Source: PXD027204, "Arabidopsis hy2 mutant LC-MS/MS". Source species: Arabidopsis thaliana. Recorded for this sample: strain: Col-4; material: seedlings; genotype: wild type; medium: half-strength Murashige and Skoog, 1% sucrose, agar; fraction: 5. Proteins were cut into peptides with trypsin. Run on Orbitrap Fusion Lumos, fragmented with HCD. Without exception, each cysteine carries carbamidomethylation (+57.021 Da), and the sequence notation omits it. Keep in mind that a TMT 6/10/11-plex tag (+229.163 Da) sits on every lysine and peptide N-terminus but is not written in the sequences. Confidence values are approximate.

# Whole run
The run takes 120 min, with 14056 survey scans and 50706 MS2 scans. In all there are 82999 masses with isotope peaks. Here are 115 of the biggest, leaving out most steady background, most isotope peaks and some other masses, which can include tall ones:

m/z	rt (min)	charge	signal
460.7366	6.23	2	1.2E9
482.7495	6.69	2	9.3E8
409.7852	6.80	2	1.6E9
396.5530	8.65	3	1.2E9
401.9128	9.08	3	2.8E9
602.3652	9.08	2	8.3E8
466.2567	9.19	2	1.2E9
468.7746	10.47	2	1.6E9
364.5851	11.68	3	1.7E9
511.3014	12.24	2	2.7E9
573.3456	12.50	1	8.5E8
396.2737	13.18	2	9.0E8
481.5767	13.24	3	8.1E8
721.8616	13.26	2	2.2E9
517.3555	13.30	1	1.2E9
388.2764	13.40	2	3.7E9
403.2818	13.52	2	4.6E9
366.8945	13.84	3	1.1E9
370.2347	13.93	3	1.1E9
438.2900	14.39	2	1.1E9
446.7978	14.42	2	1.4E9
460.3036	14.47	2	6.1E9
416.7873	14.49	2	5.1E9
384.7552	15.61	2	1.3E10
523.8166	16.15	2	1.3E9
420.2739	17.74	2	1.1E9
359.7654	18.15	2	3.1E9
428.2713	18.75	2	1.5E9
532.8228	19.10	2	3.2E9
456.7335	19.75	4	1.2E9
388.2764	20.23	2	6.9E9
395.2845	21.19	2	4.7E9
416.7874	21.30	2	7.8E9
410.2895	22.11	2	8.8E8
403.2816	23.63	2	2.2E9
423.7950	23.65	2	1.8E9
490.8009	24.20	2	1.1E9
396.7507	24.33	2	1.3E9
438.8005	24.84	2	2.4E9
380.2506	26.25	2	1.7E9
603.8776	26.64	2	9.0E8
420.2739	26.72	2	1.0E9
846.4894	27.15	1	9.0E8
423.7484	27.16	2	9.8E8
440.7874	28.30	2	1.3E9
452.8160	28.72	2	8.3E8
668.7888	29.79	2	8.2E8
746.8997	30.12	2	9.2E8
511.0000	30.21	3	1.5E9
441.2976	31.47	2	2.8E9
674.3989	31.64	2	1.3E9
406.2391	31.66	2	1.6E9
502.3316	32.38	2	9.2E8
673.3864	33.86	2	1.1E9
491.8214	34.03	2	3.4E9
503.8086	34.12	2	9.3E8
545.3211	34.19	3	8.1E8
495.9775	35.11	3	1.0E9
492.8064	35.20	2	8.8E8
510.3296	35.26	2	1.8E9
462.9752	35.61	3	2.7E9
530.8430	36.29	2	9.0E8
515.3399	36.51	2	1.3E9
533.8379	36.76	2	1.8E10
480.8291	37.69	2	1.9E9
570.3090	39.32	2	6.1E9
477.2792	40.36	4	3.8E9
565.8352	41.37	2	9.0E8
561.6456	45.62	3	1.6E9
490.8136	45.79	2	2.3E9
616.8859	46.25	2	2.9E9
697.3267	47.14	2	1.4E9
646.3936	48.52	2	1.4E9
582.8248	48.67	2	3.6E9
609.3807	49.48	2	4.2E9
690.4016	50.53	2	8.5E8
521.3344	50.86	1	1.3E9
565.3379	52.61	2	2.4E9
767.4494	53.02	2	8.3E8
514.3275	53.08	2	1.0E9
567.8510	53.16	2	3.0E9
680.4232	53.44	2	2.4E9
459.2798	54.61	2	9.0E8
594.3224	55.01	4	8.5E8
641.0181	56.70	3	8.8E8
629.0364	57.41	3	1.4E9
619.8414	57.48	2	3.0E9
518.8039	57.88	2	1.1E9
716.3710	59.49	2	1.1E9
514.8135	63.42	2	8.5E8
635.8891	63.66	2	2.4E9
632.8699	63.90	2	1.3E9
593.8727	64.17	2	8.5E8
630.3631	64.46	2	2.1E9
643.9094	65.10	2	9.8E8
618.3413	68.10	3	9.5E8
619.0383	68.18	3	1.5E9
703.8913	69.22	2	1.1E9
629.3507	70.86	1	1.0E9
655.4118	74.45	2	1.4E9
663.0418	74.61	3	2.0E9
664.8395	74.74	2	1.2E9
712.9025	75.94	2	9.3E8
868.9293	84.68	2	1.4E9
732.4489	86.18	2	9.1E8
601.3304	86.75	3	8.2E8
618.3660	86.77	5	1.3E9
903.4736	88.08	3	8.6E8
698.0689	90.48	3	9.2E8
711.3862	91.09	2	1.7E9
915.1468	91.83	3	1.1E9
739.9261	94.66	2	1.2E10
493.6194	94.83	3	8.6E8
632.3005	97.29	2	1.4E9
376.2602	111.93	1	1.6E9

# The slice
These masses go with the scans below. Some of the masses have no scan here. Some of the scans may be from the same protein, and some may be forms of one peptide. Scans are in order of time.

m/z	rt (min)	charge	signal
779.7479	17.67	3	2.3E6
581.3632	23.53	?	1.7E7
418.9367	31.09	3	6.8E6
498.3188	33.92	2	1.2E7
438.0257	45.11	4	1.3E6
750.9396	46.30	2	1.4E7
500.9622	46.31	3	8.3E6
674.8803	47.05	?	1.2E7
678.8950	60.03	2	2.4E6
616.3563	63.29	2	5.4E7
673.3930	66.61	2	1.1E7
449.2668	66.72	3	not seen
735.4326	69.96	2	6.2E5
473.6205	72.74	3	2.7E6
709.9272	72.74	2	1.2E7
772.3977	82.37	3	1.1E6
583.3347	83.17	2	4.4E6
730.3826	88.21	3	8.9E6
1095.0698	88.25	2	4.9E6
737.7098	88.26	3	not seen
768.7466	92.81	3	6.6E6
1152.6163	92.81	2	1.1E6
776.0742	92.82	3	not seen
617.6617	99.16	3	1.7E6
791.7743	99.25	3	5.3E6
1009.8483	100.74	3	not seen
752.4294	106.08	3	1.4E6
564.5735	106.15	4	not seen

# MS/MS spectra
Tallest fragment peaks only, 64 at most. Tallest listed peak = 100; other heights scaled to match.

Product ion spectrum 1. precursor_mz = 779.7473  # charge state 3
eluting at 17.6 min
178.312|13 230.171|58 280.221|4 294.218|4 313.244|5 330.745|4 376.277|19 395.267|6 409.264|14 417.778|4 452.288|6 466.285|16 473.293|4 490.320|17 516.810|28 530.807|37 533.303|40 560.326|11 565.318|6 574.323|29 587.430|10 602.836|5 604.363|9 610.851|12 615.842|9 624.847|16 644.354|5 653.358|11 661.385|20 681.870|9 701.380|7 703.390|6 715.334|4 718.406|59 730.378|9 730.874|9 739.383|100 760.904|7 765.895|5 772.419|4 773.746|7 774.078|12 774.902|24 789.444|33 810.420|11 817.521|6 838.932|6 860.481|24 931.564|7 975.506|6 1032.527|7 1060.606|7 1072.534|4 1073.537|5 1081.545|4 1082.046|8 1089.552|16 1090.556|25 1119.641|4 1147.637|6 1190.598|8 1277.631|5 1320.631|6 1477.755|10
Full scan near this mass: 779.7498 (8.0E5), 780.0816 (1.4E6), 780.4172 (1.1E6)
Call: KTENESTGGDAAGGNNK (99%)
From: Ubiquinol oxidase 1a, mitochondrial (AOX1A, Q39219)
Ions assigned:
230.171	tag ion
294.218	b1++
376.277	y1+
409.264	b3++
466.285	b4++
473.293	y2-NH3+
490.320	y2+
530.807	b5++
565.318	b6-H2O++
574.323	b6++
587.430	b1+
604.363	y3+
615.842	b7-H2O++
624.847	b7++
644.354	y4-NH3+
653.358	b8++
661.385	y4+
681.870	b9++
701.380	y5-NH3+
718.406	y5+
730.378	b10-H2O++
730.874	b10-NH3++
739.383	b10++
765.895	b11-H2O++
772.419	y6-NH3+
773.746	precursor-H2O+++
774.078	precursor-NH3+++
774.902	b11++
789.444	y6+
810.420	b12++
817.521	b3+
838.932	b13++
860.481	y7+
931.564	b4+
975.506	y8+
1032.527	y9+
1060.606	b5+
1072.534	y10-NH3+
1073.537	y10-NH3+ isotope
1089.552	y10+
1119.641	a6+
1147.637	b6+
1190.598	y11+
1277.631	y12+
1477.755	b10+

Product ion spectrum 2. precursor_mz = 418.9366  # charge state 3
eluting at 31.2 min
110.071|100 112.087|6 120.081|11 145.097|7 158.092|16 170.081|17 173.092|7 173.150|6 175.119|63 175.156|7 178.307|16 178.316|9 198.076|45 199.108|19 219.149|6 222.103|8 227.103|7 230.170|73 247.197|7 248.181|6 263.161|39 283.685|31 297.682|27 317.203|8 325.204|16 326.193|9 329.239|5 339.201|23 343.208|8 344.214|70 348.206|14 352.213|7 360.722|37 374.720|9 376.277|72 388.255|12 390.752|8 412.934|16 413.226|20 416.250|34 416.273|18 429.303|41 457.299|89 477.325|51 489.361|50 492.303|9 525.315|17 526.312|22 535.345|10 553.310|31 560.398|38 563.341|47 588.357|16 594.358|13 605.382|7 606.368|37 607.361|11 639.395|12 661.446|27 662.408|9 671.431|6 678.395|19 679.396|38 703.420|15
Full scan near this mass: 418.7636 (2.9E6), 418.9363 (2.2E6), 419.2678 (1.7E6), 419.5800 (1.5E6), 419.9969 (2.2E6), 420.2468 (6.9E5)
Call: NIHTALK (99%)
From: Glucan endo-1,3-beta-glucosidase 12 (At4g29360, Q8VYE5)
Ions assigned:
110.071	imm(H)
230.170	tag ion
297.682	b3++
339.201	b4-H2O++
344.214	b1+
348.206	b4++
374.720	b5-H2O++
376.277	y1+
390.752	y5-H2O++
412.934	precursor-H2O+++
429.303	a2+
457.299	b2+
489.361	y2+
560.398	y3+
594.358	b3+
661.446	y4+

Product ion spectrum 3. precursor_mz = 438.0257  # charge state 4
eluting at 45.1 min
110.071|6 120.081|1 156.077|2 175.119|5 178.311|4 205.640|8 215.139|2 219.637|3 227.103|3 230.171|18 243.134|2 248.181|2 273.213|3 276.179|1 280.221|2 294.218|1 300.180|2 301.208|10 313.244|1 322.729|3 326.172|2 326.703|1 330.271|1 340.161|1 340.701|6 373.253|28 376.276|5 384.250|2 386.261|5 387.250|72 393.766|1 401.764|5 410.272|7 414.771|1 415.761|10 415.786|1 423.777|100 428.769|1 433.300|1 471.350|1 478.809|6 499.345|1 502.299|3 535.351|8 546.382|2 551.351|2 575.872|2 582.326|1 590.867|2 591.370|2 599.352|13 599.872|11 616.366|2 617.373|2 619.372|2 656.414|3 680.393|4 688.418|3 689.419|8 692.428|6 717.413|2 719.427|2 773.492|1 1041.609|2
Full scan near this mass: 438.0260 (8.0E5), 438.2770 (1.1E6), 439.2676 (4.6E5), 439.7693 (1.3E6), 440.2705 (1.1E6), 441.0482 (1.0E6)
Call: AHIEIKPEVVR (99%)
From: 65-kDa microtubule-associated protein 2 (MAP65-2, Q8LEG3)
Ions assigned:
110.071	imm(H)
175.119	y1+
219.637	b2++
230.171	tag ion
273.213	a1+
276.179	b3++
300.180	y5++
301.208	b1+
326.172	internal PEV
340.701	b4++
373.253	y3+
384.250	b6+++
410.272	a2+
478.809	y6++
502.299	y4+
535.351	y7++
551.351	b3+
575.872	b6++
582.326	y5-NH3+
590.867	y8-H2O++
591.370	y8-H2O++ isotope
599.352	y5+
599.872	y8++
656.414	y9++
680.393	b4+

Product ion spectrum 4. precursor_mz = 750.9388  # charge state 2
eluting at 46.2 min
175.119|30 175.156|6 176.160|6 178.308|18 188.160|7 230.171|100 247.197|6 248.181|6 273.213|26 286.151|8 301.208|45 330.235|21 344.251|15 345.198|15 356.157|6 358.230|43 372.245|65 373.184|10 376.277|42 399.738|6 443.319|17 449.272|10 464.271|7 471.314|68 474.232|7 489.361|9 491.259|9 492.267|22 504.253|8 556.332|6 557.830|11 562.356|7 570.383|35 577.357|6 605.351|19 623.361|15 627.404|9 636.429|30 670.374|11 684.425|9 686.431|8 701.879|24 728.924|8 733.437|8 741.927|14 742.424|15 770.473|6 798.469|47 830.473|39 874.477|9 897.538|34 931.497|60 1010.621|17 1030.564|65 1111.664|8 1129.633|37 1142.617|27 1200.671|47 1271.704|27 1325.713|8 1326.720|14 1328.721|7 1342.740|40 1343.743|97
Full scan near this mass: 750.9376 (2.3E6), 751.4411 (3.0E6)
Call: AAVVGGNVLTSQR (99%)
From: 5-oxoprolinase 1 (OXP1, Q9FIZ7)
Ions assigned:
175.119	y1+
230.171	tag ion
273.213	a1+
286.151	y2-NH3+
301.208	b1+
344.251	a2+
372.245	b2+
373.184	y3-NH3+
443.319	a3+
471.314	b3+
474.232	y4-NH3+
491.259	y4+
570.383	b4+
627.404	b5+
684.425	b6+
741.927	precursor-H2O++
742.424	precursor-NH3++
770.473	a7+
798.469	b7+
874.477	y8+
897.538	b8+
931.497	y9+
1010.621	b9+
1030.564	y10+
1111.664	b10+
1129.633	y11+
1200.671	y12+

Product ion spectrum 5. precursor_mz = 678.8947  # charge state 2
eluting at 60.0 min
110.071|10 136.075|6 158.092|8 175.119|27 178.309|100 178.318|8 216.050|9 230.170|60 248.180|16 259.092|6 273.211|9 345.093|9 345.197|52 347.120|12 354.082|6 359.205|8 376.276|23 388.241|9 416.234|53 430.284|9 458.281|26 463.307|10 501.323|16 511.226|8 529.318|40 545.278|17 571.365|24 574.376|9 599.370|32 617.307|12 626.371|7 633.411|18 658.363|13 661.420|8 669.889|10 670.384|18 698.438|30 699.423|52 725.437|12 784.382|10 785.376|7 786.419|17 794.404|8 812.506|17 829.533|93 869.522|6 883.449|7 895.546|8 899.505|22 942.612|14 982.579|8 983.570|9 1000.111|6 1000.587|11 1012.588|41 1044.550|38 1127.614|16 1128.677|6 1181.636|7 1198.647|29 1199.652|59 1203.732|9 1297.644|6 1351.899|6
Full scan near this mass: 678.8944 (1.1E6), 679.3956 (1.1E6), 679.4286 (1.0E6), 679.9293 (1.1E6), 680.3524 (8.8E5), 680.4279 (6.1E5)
Call: DLLQIGNQAR (99%)
From: 5-oxoprolinase 1 (OXP1, Q9FIZ7)
Ions assigned:
158.092	y1-NH3+
175.119	y1+
230.170	tag ion
345.197	b1+
430.284	a2+
458.281	b2+
545.278	y5+
571.365	b3+
658.363	y6+
669.889	precursor-H2O++
670.384	precursor-NH3++
699.423	b4+
786.419	y7+
812.506	b5+
869.522	b6+
899.505	y8+
983.570	b7+
1012.588	y9+

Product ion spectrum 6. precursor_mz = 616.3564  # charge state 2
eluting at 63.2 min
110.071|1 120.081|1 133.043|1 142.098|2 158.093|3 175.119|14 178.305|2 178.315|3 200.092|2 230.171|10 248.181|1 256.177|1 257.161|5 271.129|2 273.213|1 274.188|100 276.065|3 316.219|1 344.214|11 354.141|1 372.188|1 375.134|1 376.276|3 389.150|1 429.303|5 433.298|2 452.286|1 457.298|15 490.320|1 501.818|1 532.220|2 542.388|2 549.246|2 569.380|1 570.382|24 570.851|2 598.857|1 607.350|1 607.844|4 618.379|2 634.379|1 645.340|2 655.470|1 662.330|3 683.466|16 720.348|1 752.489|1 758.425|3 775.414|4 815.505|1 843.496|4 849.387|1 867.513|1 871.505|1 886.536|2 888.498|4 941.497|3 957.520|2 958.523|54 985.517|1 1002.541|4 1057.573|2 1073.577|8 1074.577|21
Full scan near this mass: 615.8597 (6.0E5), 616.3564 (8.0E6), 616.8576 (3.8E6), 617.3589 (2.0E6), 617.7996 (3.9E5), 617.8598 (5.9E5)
Call: NLLICDVR (99%)
From: 5-oxoprolinase 1 (OXP1, Q9FIZ7)
Ions assigned:
133.043	imm(C(cam))
158.093	y1-NH3+
175.119	y1+
230.171	tag ion
256.177	y2-H2O+
257.161	y2-NH3+
274.188	y2+
276.065	internal CD
316.219	a1+
344.214	b1+
372.188	y3-NH3+
375.134	internal CDV
389.150	internal ICD
429.303	a2+
457.298	b2+
532.220	y4-NH3+
542.388	a3+
549.246	y4+
570.382	b3+
607.350	precursor-H2O++
607.844	precursor-NH3++
655.470	a4+
662.330	y5+
683.466	b4+
775.414	y6+
815.505	a5+
843.496	b5+
888.498	y7+
941.497	b6-NH3+
958.523	b6+

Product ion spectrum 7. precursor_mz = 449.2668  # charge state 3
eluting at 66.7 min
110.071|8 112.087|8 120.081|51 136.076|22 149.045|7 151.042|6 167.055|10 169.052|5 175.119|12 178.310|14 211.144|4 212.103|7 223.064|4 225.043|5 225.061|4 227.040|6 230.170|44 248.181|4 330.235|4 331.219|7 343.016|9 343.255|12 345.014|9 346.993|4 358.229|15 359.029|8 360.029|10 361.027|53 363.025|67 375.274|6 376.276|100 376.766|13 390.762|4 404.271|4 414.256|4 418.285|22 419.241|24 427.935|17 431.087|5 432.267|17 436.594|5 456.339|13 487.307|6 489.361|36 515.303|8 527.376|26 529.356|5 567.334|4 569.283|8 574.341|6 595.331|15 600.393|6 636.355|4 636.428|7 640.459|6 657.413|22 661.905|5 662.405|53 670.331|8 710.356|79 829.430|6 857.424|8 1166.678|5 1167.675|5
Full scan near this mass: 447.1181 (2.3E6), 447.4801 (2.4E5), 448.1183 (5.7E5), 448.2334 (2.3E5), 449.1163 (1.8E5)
Call: TTYDFIK (98%)
From: Ureidoglycolate hydrolase (At2g35820, A0A1P8B223)
Ions assigned:
120.081	imm(F)
136.076	imm(Y)
230.170	tag ion
331.219	b1+
376.276	y1+
404.271	a2+
414.256	b2-H2O+
432.267	b2+
489.361	y2+
567.334	a3+
595.331	b3+
636.428	y3+
710.356	b4+
829.430	a5+
857.424	b5+

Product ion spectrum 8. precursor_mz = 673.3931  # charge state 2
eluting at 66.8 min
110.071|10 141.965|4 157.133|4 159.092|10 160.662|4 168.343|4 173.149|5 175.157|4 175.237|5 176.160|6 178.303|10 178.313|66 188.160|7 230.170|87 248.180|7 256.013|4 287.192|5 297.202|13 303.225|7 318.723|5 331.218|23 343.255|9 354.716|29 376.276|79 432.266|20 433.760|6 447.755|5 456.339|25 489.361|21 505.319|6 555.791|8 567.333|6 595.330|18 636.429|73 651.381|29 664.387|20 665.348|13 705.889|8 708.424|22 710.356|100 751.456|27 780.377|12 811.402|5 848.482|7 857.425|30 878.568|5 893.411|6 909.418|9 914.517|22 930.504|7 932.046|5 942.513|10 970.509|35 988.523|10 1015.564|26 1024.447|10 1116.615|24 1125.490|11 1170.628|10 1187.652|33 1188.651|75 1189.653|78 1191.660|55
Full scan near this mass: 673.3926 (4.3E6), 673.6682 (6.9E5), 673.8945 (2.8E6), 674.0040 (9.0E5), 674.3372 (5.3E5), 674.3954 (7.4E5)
Same neutral mass as scan 7, at another charge and at about the same time. The peaks in common include scan 7's b1+, b2+, b3+, b4+, b5+, y1+, y2+ and y3+.
Call: TTYDFIK (99%)
From: Ureidoglycolate hydrolase (At2g35820, A0A1P8B223)
Ions assigned:
230.170	tag ion
303.225	a1+
331.218	b1+
376.276	y1+
432.266	b2+
489.361	y2+
567.333	a3+
595.330	b3+
636.429	y3+
664.387	precursor-H2O++
710.356	b4+
751.456	y4+
857.425	b5+
914.517	y5+
942.513	a6+
970.509	b6+
1015.564	y6+
Likely also present: ILHDWTDEDCEK, 3+, precursor 673.67. Ions: b2+ 456.339, y2+ 505.319, y3+ 665.348, b4+ 708.424, y4+ 780.377, y5+ 909.418, y6+ 1024.447, y7+ 1125.490

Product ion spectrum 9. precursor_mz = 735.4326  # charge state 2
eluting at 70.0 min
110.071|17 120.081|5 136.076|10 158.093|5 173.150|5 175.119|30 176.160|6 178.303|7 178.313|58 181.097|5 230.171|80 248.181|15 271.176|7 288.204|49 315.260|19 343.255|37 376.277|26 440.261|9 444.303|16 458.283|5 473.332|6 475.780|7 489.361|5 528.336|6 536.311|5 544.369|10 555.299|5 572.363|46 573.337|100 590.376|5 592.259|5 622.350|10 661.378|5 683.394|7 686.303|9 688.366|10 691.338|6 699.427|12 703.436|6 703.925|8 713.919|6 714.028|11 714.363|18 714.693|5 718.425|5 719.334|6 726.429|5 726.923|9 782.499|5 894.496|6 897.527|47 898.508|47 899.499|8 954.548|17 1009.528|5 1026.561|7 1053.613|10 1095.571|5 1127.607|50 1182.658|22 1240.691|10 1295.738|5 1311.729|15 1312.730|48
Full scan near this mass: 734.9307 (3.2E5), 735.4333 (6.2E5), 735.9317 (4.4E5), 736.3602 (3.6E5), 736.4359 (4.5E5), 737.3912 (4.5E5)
Call: ITQPLDGVEIR (99%)
From: Transmembrane protein (Q8LDU3)
Ions assigned:
158.093	y1-NH3+
175.119	y1+
230.171	tag ion
271.176	y2-NH3+
288.204	y2+
315.260	a1+
343.255	b1+
444.303	b2+
544.369	a3+
555.299	y10-H2O++
572.363	b3+
573.337	y5+
688.366	y6+
726.429	precursor-H2O++
726.923	precursor-NH3++
782.499	b5+
897.527	b6+
898.508	y8+
954.548	b7+
1009.528	y9-NH3+
1026.561	y9+
1053.613	b8+
1127.607	y10+
1182.658	b9+
1295.738	b10+

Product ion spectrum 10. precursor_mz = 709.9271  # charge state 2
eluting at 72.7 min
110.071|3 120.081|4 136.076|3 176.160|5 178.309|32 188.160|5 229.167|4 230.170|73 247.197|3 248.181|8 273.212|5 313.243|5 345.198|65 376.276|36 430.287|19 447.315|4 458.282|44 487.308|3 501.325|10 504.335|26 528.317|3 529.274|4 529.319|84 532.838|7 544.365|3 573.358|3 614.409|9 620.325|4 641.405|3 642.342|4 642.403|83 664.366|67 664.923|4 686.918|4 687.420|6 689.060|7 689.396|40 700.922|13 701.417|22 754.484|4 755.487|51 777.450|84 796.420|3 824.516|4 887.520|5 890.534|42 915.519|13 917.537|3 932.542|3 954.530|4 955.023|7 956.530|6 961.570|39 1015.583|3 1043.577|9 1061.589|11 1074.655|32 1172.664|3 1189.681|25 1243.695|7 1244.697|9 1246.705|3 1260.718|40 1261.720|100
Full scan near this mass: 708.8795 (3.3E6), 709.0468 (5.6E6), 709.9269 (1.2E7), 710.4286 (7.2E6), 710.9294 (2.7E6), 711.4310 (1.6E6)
Call: DLAILCQK (99%)
From: L-arabinokinase (ARA1, O23461)
Ions assigned:
230.170	tag ion
345.198	b1+
376.276	y1+
430.287	a2+
458.282	b2+
487.308	y2-NH3+
501.325	a3+
504.335	y2+
529.319	b3+
614.409	a4+
642.403	b4+
664.366	y3+
700.922	precursor-H2O++
701.417	precursor-NH3++
755.487	b5+
777.450	y4+
887.520	a6+
890.534	y5+
915.519	b6+
961.570	y6+
1015.583	a7+
1043.577	b7+
1074.655	y7+

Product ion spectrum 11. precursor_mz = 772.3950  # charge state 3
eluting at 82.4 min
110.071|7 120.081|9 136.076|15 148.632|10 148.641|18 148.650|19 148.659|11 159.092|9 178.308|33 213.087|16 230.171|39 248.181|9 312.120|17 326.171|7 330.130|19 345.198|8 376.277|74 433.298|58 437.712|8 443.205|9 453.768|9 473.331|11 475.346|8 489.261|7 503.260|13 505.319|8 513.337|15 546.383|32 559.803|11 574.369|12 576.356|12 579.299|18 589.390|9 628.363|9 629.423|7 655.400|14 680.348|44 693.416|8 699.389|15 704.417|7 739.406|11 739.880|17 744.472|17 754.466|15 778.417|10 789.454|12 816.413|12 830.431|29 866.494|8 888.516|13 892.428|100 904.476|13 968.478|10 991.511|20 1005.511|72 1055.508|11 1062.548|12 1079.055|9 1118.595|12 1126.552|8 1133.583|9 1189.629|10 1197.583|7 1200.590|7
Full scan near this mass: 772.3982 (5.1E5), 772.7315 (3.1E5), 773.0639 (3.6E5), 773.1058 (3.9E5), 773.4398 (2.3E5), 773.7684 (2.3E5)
Call: DAYTPDIIAASDCM(+15.99)LGK (99%)
From: L-arabinokinase (ARA1, O23461)
Ions assigned:
136.076	imm(Y)
213.087	internal PD
230.171	tag ion
326.171	internal PDI
345.198	b1+
376.277	y1+
433.298	y2+
546.383	y3+
579.299	b3+
629.423	y4-CH4SO+
680.348	b4+
693.416	y4+
789.454	y5-CH4SO+
892.428	b6+
904.476	y6-CH4SO+
968.478	y6+
991.511	y7-CH4SO+
1005.511	b7+
1055.508	y7+
1062.548	y8-CH4SO+
1118.595	b8+
1126.552	y8+
1133.583	y9-CH4SO+
1189.629	b9+
1197.583	y9+

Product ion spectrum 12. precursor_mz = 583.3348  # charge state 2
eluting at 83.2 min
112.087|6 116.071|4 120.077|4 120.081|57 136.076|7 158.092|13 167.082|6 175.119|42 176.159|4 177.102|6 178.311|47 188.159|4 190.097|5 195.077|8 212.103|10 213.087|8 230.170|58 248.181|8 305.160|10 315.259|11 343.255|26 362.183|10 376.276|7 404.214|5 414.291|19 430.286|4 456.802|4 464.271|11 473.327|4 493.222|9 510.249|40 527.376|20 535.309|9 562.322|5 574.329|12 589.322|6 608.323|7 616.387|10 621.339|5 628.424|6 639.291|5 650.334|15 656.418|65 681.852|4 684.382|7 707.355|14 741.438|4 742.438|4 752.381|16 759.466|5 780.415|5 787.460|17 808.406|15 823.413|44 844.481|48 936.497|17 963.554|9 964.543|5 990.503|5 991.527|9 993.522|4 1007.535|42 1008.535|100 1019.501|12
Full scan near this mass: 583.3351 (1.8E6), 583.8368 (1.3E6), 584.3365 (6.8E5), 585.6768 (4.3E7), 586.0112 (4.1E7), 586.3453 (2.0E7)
Call: LALEMGFR (99%)
From: 5-oxoprolinase 1 (OXP1, Q9FIZ7)
Ions assigned:
112.087	imm(R-NH3)
120.081	imm(F)
158.092	y1-NH3+
175.119	y1+
230.170	tag ion
305.160	y2-NH3+
315.259	a1+
343.255	b1+
362.183	y3-NH3+
414.291	b2+
493.222	y4-NH3+
510.249	y4+
527.376	b3+
574.329	precursor-H2O++
628.424	a4+
639.291	y5+
656.418	b4+
752.381	y6+
759.466	a5+
787.460	b5+
823.413	y7+
844.481	b6+

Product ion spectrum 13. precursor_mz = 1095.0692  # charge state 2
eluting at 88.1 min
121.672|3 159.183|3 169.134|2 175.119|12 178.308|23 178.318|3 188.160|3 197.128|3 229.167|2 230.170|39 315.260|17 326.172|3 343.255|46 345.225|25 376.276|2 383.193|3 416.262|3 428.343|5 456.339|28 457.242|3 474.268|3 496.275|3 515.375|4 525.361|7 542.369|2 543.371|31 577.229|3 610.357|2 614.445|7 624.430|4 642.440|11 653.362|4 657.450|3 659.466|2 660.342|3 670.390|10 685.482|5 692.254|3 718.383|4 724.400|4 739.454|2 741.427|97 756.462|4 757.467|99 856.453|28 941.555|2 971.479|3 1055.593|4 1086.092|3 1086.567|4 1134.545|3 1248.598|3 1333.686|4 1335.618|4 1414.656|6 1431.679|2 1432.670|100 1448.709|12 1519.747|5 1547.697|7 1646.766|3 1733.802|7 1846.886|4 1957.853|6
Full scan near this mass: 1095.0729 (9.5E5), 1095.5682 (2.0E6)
Call: LLSVDPSNYDDAPVEGIR (99%)
From: 5-oxoprolinase 1 (OXP1, Q9FIZ7)
Ions assigned:
169.134	internal PV-CO
175.119	y1+
197.128	internal PV
230.170	tag ion
315.260	a1+
326.172	internal PVE
343.255	b1+
345.225	y3+
383.193	internal DAPV
428.343	a2+
456.339	b2+
457.242	y4-NH3+
474.268	y4+
496.275	internal PVEGI
515.375	a3+
525.361	b3-H2O+
543.371	b3+
577.229	internal PSNYD
614.445	a4+
624.430	b4-H2O+
642.440	b4+
653.362	y6-NH3+
670.390	y6+
692.254	internal PSNYDD
724.400	y7-NH3+
739.454	b5-H2O+
741.427	y7+
757.467	b5+
856.453	y8+
941.555	b7+
971.479	y9+
1055.593	b8+
1134.545	y10+
1248.598	y11+
1333.686	b10+
1335.618	y12+
1414.656	y13-H2O+
1431.679	b11-NH3+
1432.670	y13+
1448.709	b11+
1519.747	b12+
1547.697	y14+
1646.766	y15+
1733.802	y16+
1846.886	y17+

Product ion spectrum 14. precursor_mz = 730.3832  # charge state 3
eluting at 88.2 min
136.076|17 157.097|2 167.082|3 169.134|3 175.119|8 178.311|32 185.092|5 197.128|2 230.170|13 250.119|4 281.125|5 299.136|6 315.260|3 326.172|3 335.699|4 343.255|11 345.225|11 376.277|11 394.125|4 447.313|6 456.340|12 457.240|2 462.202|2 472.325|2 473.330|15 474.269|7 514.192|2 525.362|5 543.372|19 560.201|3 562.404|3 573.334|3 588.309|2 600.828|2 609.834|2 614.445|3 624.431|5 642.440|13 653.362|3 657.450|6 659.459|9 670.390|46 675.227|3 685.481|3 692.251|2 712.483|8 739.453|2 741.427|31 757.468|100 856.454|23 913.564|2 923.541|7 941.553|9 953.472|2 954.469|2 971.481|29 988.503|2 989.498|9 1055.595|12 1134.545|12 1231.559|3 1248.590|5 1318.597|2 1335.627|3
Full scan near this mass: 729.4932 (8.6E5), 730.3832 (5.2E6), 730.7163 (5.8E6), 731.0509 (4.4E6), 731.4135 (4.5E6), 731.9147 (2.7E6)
The same neutral mass as scan 13, in a different charge state and at about the same time. Shared peaks include that scan's y4+, y6+, y7+, y8+, y9+, y10+, y11+ and y12+.
Call: LLSVDPSNYDDAPVEGIR (99%)
From: 5-oxoprolinase 1 (OXP1, Q9FIZ7)
Ions assigned:
136.076	imm(Y)
157.097	internal PS-CO
167.082	internal PS-H2O
169.134	internal PV-CO
175.119	y1+
185.092	internal PS
197.128	internal PV
230.170	tag ion
281.125	internal PSN-H2O
299.136	internal PSN
315.260	a1+
326.172	internal PVE
335.699	y6++
343.255	b1+
345.225	y3+
394.125	internal YDD
456.340	b2+
457.240	y4-NH3+
462.202	internal PSNY
474.269	y4+
525.362	b3-H2O+
543.372	b3+
573.334	y5+
614.445	a4+
624.431	b4-H2O+
642.440	b4+
653.362	y6-NH3+
670.390	y6+
692.251	internal PSNYDD
739.453	b5-H2O+
741.427	y7+
757.468	b5+
856.454	y8+
913.564	a7+
923.541	b7-H2O+
941.553	b7+
953.472	y9-H2O+
954.469	y9-H2O+ isotope
971.481	y9+
1055.595	b8+
1134.545	y10+
1231.559	y11-NH3+
1248.590	y11+
1318.597	y12-NH3+
1335.627	y12+

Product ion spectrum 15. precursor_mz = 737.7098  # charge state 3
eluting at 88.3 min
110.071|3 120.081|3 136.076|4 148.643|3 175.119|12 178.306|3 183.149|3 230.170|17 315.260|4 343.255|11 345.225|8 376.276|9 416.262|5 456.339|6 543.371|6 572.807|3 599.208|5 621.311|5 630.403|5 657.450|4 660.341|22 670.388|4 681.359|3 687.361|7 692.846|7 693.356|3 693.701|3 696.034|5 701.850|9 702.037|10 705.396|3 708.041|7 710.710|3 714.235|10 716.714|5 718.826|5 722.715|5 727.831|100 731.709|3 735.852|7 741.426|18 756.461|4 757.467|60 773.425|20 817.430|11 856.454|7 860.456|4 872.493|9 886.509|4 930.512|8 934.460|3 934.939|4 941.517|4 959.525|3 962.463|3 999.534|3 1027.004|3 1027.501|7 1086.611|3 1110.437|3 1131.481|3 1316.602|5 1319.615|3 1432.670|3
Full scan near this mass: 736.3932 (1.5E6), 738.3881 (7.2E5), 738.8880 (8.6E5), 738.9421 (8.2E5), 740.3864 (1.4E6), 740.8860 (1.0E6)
Compared with scan 14, this peptide measures about 21.98 Da heavier. The peaks in common include scan 14's b2+, b3+, b5+, y1+, y3+, y6+, y7+ and y8+.
Call: LLSVDPSNYDDAPVEGIR with a sodium ion in place of a proton (+21.982 Da) (unlocalised) (90%)
From: 5-oxoprolinase 1 (OXP1, Q9FIZ7)
Ions assigned:
136.076	imm(Y)
175.119	y1+
230.170	tag ion
315.260	a1+
343.255	b1+
345.225	y3+
456.339	b2+
543.371	b3+
599.208	internal PSNYD(+21.98)
670.388	y6+
714.235	internal PSNYD(+21.98)D
718.826	y13-H2O++
727.831	y13++
731.709	precursor-H2O+++
741.426	y7+
757.467	b5+
856.454	y8+
934.939	y17++

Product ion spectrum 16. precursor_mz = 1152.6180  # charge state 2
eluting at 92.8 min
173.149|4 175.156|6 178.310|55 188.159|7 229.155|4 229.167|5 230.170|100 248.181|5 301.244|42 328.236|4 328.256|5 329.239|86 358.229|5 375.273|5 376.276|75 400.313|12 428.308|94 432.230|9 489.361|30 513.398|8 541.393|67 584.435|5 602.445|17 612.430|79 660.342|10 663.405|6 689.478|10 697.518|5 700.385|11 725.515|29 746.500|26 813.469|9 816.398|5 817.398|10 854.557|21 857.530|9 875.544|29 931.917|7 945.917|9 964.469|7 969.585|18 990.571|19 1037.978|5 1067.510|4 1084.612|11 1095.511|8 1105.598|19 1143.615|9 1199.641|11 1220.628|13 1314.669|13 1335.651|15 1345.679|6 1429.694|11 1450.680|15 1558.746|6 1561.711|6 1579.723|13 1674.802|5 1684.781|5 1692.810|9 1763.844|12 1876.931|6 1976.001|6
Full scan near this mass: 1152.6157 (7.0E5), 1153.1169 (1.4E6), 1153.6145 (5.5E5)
Call: VVLALEDDDDDEGSLIK (99%)
From: 5-oxoprolinase 1 (OXP1, Q9FIZ7)
Ions assigned:
230.170	tag ion
301.244	a1+
329.239	b1+
376.276	y1+
400.313	a2+
428.308	b2+
489.361	y2+
513.398	a3+
541.393	b3+
584.435	y3-H2O+
602.445	y3+
612.430	b4+
689.478	y4+
697.518	a5+
725.515	b5+
746.500	y5+
854.557	b6+
857.530	y6-H2O+
875.544	y6+
969.585	b7+
990.571	y7+
1084.612	b8+
1105.598	y8+
1143.615	precursor-H2O++
1199.641	b9+
1220.628	y9+
1314.669	b10+
1335.651	y10+
1429.694	b11+
1450.680	y11+
1558.746	b12+
1561.711	y12-H2O+
1579.723	y12+
1674.802	y13-H2O+
1684.781	b14-H2O+
1692.810	y13+
1763.844	y14+
1876.931	y15+
1976.001	y16+

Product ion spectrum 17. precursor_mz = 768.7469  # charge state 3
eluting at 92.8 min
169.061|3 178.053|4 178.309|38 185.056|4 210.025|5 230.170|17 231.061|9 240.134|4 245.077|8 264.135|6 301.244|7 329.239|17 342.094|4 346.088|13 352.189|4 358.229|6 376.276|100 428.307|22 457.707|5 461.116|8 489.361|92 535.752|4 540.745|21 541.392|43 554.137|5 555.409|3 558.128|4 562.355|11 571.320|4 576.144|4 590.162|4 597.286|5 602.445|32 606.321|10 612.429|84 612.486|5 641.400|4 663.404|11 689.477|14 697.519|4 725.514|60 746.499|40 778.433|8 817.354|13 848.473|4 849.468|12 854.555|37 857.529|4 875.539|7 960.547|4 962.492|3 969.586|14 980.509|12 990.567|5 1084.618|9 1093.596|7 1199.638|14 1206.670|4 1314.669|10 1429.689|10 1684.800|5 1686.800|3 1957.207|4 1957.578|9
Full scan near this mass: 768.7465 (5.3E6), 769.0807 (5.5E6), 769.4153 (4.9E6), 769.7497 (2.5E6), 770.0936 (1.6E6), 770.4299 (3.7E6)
The same neutral mass as scan 16, in a different charge state and at about the same time. Recurring here: that scan's b11+, y1+, y2+, y3+, y4+, y5+, y6+ and y7+.
Call: VVLALEDDDDDEGSLIK (99%)
From: 5-oxoprolinase 1 (OXP1, Q9FIZ7)
Ions assigned:
230.170	tag ion
231.061	internal DD
245.077	internal ED
301.244	a1+
329.239	b1+
346.088	internal DDD
376.276	y1+
428.307	b2+
461.116	internal DDDD
489.361	y2+
541.392	b3+
602.445	y3+
612.429	b4+
689.477	y4+
697.519	a5+
725.514	b5+
746.499	y5+
854.555	b6+
857.529	y6-H2O+
875.539	y6+
969.586	b7+
990.567	y7+
1084.618	b8+
1199.638	b9+
1314.669	b10+
1429.689	b11+

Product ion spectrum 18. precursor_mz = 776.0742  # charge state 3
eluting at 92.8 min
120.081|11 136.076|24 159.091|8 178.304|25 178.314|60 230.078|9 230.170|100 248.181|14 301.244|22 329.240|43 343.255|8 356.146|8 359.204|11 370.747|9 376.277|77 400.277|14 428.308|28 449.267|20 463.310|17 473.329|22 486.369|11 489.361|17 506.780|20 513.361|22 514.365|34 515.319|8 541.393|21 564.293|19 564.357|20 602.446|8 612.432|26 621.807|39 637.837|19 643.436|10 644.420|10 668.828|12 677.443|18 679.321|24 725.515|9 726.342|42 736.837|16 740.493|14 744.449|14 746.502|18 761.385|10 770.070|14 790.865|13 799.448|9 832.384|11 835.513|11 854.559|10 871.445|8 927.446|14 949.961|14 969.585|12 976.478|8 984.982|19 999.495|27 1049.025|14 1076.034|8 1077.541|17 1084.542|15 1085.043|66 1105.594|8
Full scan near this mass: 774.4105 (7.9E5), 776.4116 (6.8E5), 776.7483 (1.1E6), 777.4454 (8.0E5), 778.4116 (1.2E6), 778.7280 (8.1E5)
Call: no reliable match

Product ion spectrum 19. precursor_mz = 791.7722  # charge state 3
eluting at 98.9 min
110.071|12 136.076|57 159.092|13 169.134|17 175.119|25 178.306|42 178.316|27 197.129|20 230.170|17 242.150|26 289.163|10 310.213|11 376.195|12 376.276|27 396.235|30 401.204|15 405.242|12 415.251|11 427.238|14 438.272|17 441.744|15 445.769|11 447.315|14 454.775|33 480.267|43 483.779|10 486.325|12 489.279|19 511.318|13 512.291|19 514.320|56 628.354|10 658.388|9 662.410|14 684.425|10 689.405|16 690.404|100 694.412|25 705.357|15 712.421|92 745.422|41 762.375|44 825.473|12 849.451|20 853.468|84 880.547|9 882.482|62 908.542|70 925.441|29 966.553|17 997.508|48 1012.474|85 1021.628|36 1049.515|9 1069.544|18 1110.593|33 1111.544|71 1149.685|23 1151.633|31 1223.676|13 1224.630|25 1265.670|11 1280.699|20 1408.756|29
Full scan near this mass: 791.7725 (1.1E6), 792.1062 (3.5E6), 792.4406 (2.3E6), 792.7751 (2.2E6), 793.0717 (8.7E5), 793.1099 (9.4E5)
Call: GQVPTPVLQIVSYGSEISNR (99%)
From: L-arabinokinase (ARA1, O23461)
Ions assigned:
136.076	imm(Y)
175.119	y1+
230.170	tag ion
289.163	y2+
310.213	internal PVL
376.195	y3+
415.251	b2+
438.272	internal PVLQ
486.325	a3+
489.279	y4+
514.320	b3+
684.425	a5+
694.412	b5-H2O+
705.357	y6+
712.421	b5+
762.375	y7+
880.547	a7+
908.542	b7+
925.441	y8+
1012.474	y9+
1021.628	b8+
1111.544	y10+
1149.685	b9+
1224.630	y11+
Likely also present: SYPIYIGAGLLDHSELLQR, 3+, precursor 792.11. Ions: b2+ 480.267, y5+ 658.388, b4+ 690.404, y6+ 745.422, b5+ 853.468, y7+ 882.482, b6+ 966.553, y8+ 997.508, y9+ 1110.593, b9+ 1151.633, y10+ 1223.676, y11+ 1280.699, y13+ 1408.756

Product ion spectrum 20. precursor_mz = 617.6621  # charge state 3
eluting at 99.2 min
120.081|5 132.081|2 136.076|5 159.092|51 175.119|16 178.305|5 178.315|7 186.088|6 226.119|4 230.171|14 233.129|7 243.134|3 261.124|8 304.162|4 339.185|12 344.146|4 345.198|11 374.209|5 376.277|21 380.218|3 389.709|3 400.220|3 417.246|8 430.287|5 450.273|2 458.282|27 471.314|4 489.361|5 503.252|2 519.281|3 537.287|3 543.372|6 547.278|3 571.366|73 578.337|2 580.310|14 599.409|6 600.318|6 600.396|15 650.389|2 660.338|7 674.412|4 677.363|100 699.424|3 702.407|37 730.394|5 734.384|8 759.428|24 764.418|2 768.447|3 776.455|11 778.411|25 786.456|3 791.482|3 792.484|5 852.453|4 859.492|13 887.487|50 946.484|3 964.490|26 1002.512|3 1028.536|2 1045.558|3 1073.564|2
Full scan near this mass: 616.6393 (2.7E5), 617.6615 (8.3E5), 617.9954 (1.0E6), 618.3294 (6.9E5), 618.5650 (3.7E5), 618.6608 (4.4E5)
Call: DLLMGQWTPYLER (99%)
From: L-arabinokinase (ARA1, O23461)
Ions assigned:
136.076	imm(Y)
159.092	imm(W)
175.119	y1+
186.088	internal GQ
230.171	tag ion
233.129	internal PY-CO
243.134	internal LE
261.124	internal PY
304.162	y2+
339.185	y5++
345.198	b1+
374.209	internal PYL
389.709	y6++
400.220	y3-NH3+
417.246	y3+
430.287	a2+
458.282	b2+
503.252	internal PYLE
543.372	a3+
571.366	b3+
580.310	y4+
660.338	y5-NH3+
674.412	a4+
677.363	y5+
702.407	b4+
759.428	b5+
778.411	y6+
859.492	a6+
887.487	b6+
946.484	y7-H2O+
964.490	y7+
1073.564	b7+

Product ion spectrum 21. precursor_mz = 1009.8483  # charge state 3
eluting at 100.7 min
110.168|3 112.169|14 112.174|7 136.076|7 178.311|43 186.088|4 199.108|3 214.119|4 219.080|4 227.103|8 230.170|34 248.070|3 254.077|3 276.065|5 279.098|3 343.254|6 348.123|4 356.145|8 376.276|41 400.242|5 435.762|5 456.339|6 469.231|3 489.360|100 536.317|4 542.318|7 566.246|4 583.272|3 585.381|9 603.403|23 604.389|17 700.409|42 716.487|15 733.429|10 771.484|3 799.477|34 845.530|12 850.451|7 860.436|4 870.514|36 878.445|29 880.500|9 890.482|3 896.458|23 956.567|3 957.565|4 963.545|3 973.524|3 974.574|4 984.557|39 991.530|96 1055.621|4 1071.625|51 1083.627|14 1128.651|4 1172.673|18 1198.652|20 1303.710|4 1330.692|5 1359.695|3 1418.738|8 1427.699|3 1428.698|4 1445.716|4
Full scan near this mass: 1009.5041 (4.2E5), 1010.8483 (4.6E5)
Call: unknown

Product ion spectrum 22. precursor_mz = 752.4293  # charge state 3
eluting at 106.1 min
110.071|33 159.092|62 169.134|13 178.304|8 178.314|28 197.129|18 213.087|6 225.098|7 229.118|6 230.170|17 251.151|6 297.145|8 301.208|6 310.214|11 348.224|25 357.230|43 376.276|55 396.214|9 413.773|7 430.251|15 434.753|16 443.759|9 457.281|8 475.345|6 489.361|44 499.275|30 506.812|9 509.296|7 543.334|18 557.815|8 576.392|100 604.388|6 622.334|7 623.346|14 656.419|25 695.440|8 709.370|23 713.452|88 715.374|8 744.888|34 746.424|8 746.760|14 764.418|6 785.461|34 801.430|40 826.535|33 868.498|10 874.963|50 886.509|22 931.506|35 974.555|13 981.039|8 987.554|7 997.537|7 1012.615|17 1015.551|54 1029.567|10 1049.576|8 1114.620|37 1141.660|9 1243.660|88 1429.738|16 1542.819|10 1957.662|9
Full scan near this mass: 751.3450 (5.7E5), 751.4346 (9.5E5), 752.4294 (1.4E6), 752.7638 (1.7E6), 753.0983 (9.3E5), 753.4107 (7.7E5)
Call: AEILETEVEWLHSIK (99%)
From: L-arabinokinase (ARA1, O23461)
Ions assigned:
110.071	imm(H)
159.092	imm(W)
225.098	internal HS
229.118	internal EV
230.170	tag ion
251.151	internal LH
301.208	b1+
348.224	y4-H2O++
357.230	y4++
376.276	y1+
413.773	y5++
430.251	b2+
489.361	y2+
506.812	y6++
543.334	b3+
576.392	y3+
656.419	b4+
695.440	y4-H2O+
713.452	y4+
746.424	precursor-H2O+++
746.760	precursor-H2O+++ isotope
785.461	b5+
826.535	y5+
868.498	b6-H2O+
874.963	b13-H2O++
886.509	b6+
931.506	b14-H2O++
987.554	a7+
997.537	b7-H2O+
1012.615	y6+
1015.551	b7+
1114.620	b8+
1141.660	y7+
1243.660	b9+
1429.738	b10+
1542.819	b11+

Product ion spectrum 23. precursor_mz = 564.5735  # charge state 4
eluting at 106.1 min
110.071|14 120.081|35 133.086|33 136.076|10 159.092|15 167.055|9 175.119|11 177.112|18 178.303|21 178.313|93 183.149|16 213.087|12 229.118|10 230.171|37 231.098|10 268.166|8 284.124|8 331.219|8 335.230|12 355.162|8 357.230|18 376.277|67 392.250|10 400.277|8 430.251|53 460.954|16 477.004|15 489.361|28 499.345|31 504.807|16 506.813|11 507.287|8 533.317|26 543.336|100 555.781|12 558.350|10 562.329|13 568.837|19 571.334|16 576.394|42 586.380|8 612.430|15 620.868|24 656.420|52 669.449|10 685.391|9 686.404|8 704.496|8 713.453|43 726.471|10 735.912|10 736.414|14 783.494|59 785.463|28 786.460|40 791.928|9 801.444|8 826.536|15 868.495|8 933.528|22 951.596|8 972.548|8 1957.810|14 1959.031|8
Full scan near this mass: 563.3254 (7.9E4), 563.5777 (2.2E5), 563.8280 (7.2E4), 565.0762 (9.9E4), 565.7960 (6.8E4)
Same neutral mass as scan 22, at another charge and at about the same time. Shared peaks include scan 22's b5+, y1+, y2+, y3+, y4+, y4++, y5+ and y6++.
Call: AEILETEVEWLHSIK (99%)
From: L-arabinokinase (ARA1, O23461)
Ions assigned:
110.071	imm(H)
159.092	imm(W)
213.087	internal ET-H2O
229.118	internal EV
230.171	tag ion
231.098	internal ET
357.230	y4++
376.277	y1+
430.251	b2+
489.361	y2+
506.813	y6++
543.336	b3+
562.329	y7-H2O++
571.334	y7++
576.394	y3+
620.868	y8++
656.420	b4+
685.391	y9++
713.453	y4+
735.912	y10++
736.414	y10++ isotope
785.463	b5+
791.928	y11-NH3++
826.536	y5+
868.495	b6-H2O+

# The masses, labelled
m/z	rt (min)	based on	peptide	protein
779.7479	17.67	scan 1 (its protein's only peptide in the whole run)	KTENESTGGDAAGGNNK	AOX1A (rests on one peptide)
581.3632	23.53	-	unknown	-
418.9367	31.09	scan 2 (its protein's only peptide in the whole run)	NIHTALK	At4g29360 (rests on one peptide)
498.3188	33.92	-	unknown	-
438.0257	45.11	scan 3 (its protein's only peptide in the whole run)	AHIEIKPEVVR	MAP65-2 (rests on one peptide)
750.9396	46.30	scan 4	AAVVGGNVLTSQR	OXP1
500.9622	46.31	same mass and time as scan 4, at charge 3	AAVVGGNVLTSQR	OXP1
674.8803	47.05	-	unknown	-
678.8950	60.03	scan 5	DLLQIGNQAR	OXP1
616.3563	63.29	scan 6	NLLICDVR	OXP1
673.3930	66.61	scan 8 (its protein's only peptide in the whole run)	TTYDFIK	Ureidoglycolate hydrolase (A0A1P8B223) (rests on one peptide)
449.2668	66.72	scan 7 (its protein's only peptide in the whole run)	TTYDFIK	Ureidoglycolate hydrolase (A0A1P8B223) (rests on one peptide)
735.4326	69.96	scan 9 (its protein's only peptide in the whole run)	ITQPLDGVEIR	Transmembrane protein (Q8LDU3) (rests on one peptide)
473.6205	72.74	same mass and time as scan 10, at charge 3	DLAILCQK	ARA1
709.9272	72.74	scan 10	DLAILCQK	ARA1
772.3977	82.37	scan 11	DAYTPDIIAASDCM(+15.99)LGK	ARA1
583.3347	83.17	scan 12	LALEMGFR	OXP1
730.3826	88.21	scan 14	LLSVDPSNYDDAPVEGIR	OXP1
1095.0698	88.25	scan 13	LLSVDPSNYDDAPVEGIR	OXP1
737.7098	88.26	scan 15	LLSVDPSNYDDAPVEGIR, carrying a sodium ion in place of a proton (+21.982 Da) at an undetermined site	OXP1
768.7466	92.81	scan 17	VVLALEDDDDDEGSLIK	OXP1
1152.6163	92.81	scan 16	VVLALEDDDDDEGSLIK	OXP1
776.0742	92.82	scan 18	unknown	-
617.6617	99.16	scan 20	DLLMGQWTPYLER	ARA1
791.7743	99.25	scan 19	GQVPTPVLQIVSYGSEISNR	ARA1
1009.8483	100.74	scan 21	unknown	-
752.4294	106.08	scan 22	AEILETEVEWLHSIK	ARA1
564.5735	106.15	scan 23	AEILETEVEWLHSIK	ARA1

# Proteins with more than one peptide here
- Scans 4, 5, 6, 12, 13, 14, 15, 16 and 17: 6 peptides of 5-oxoprolinase 1 (OXP1, Q9FIZ7). These scans cover residues 37-54, 108-117, 142-158, 211-218, 628-635 and 1082-1094 of its 1266 residues.
- Scans 10, 11, 19, 20, 22 and 23: 5 peptides of L-arabinokinase (ARA1, O23461). These scans cover residues 154-168, 321-337, 384-396, 607-626 and 724-731 of its 1039 residues.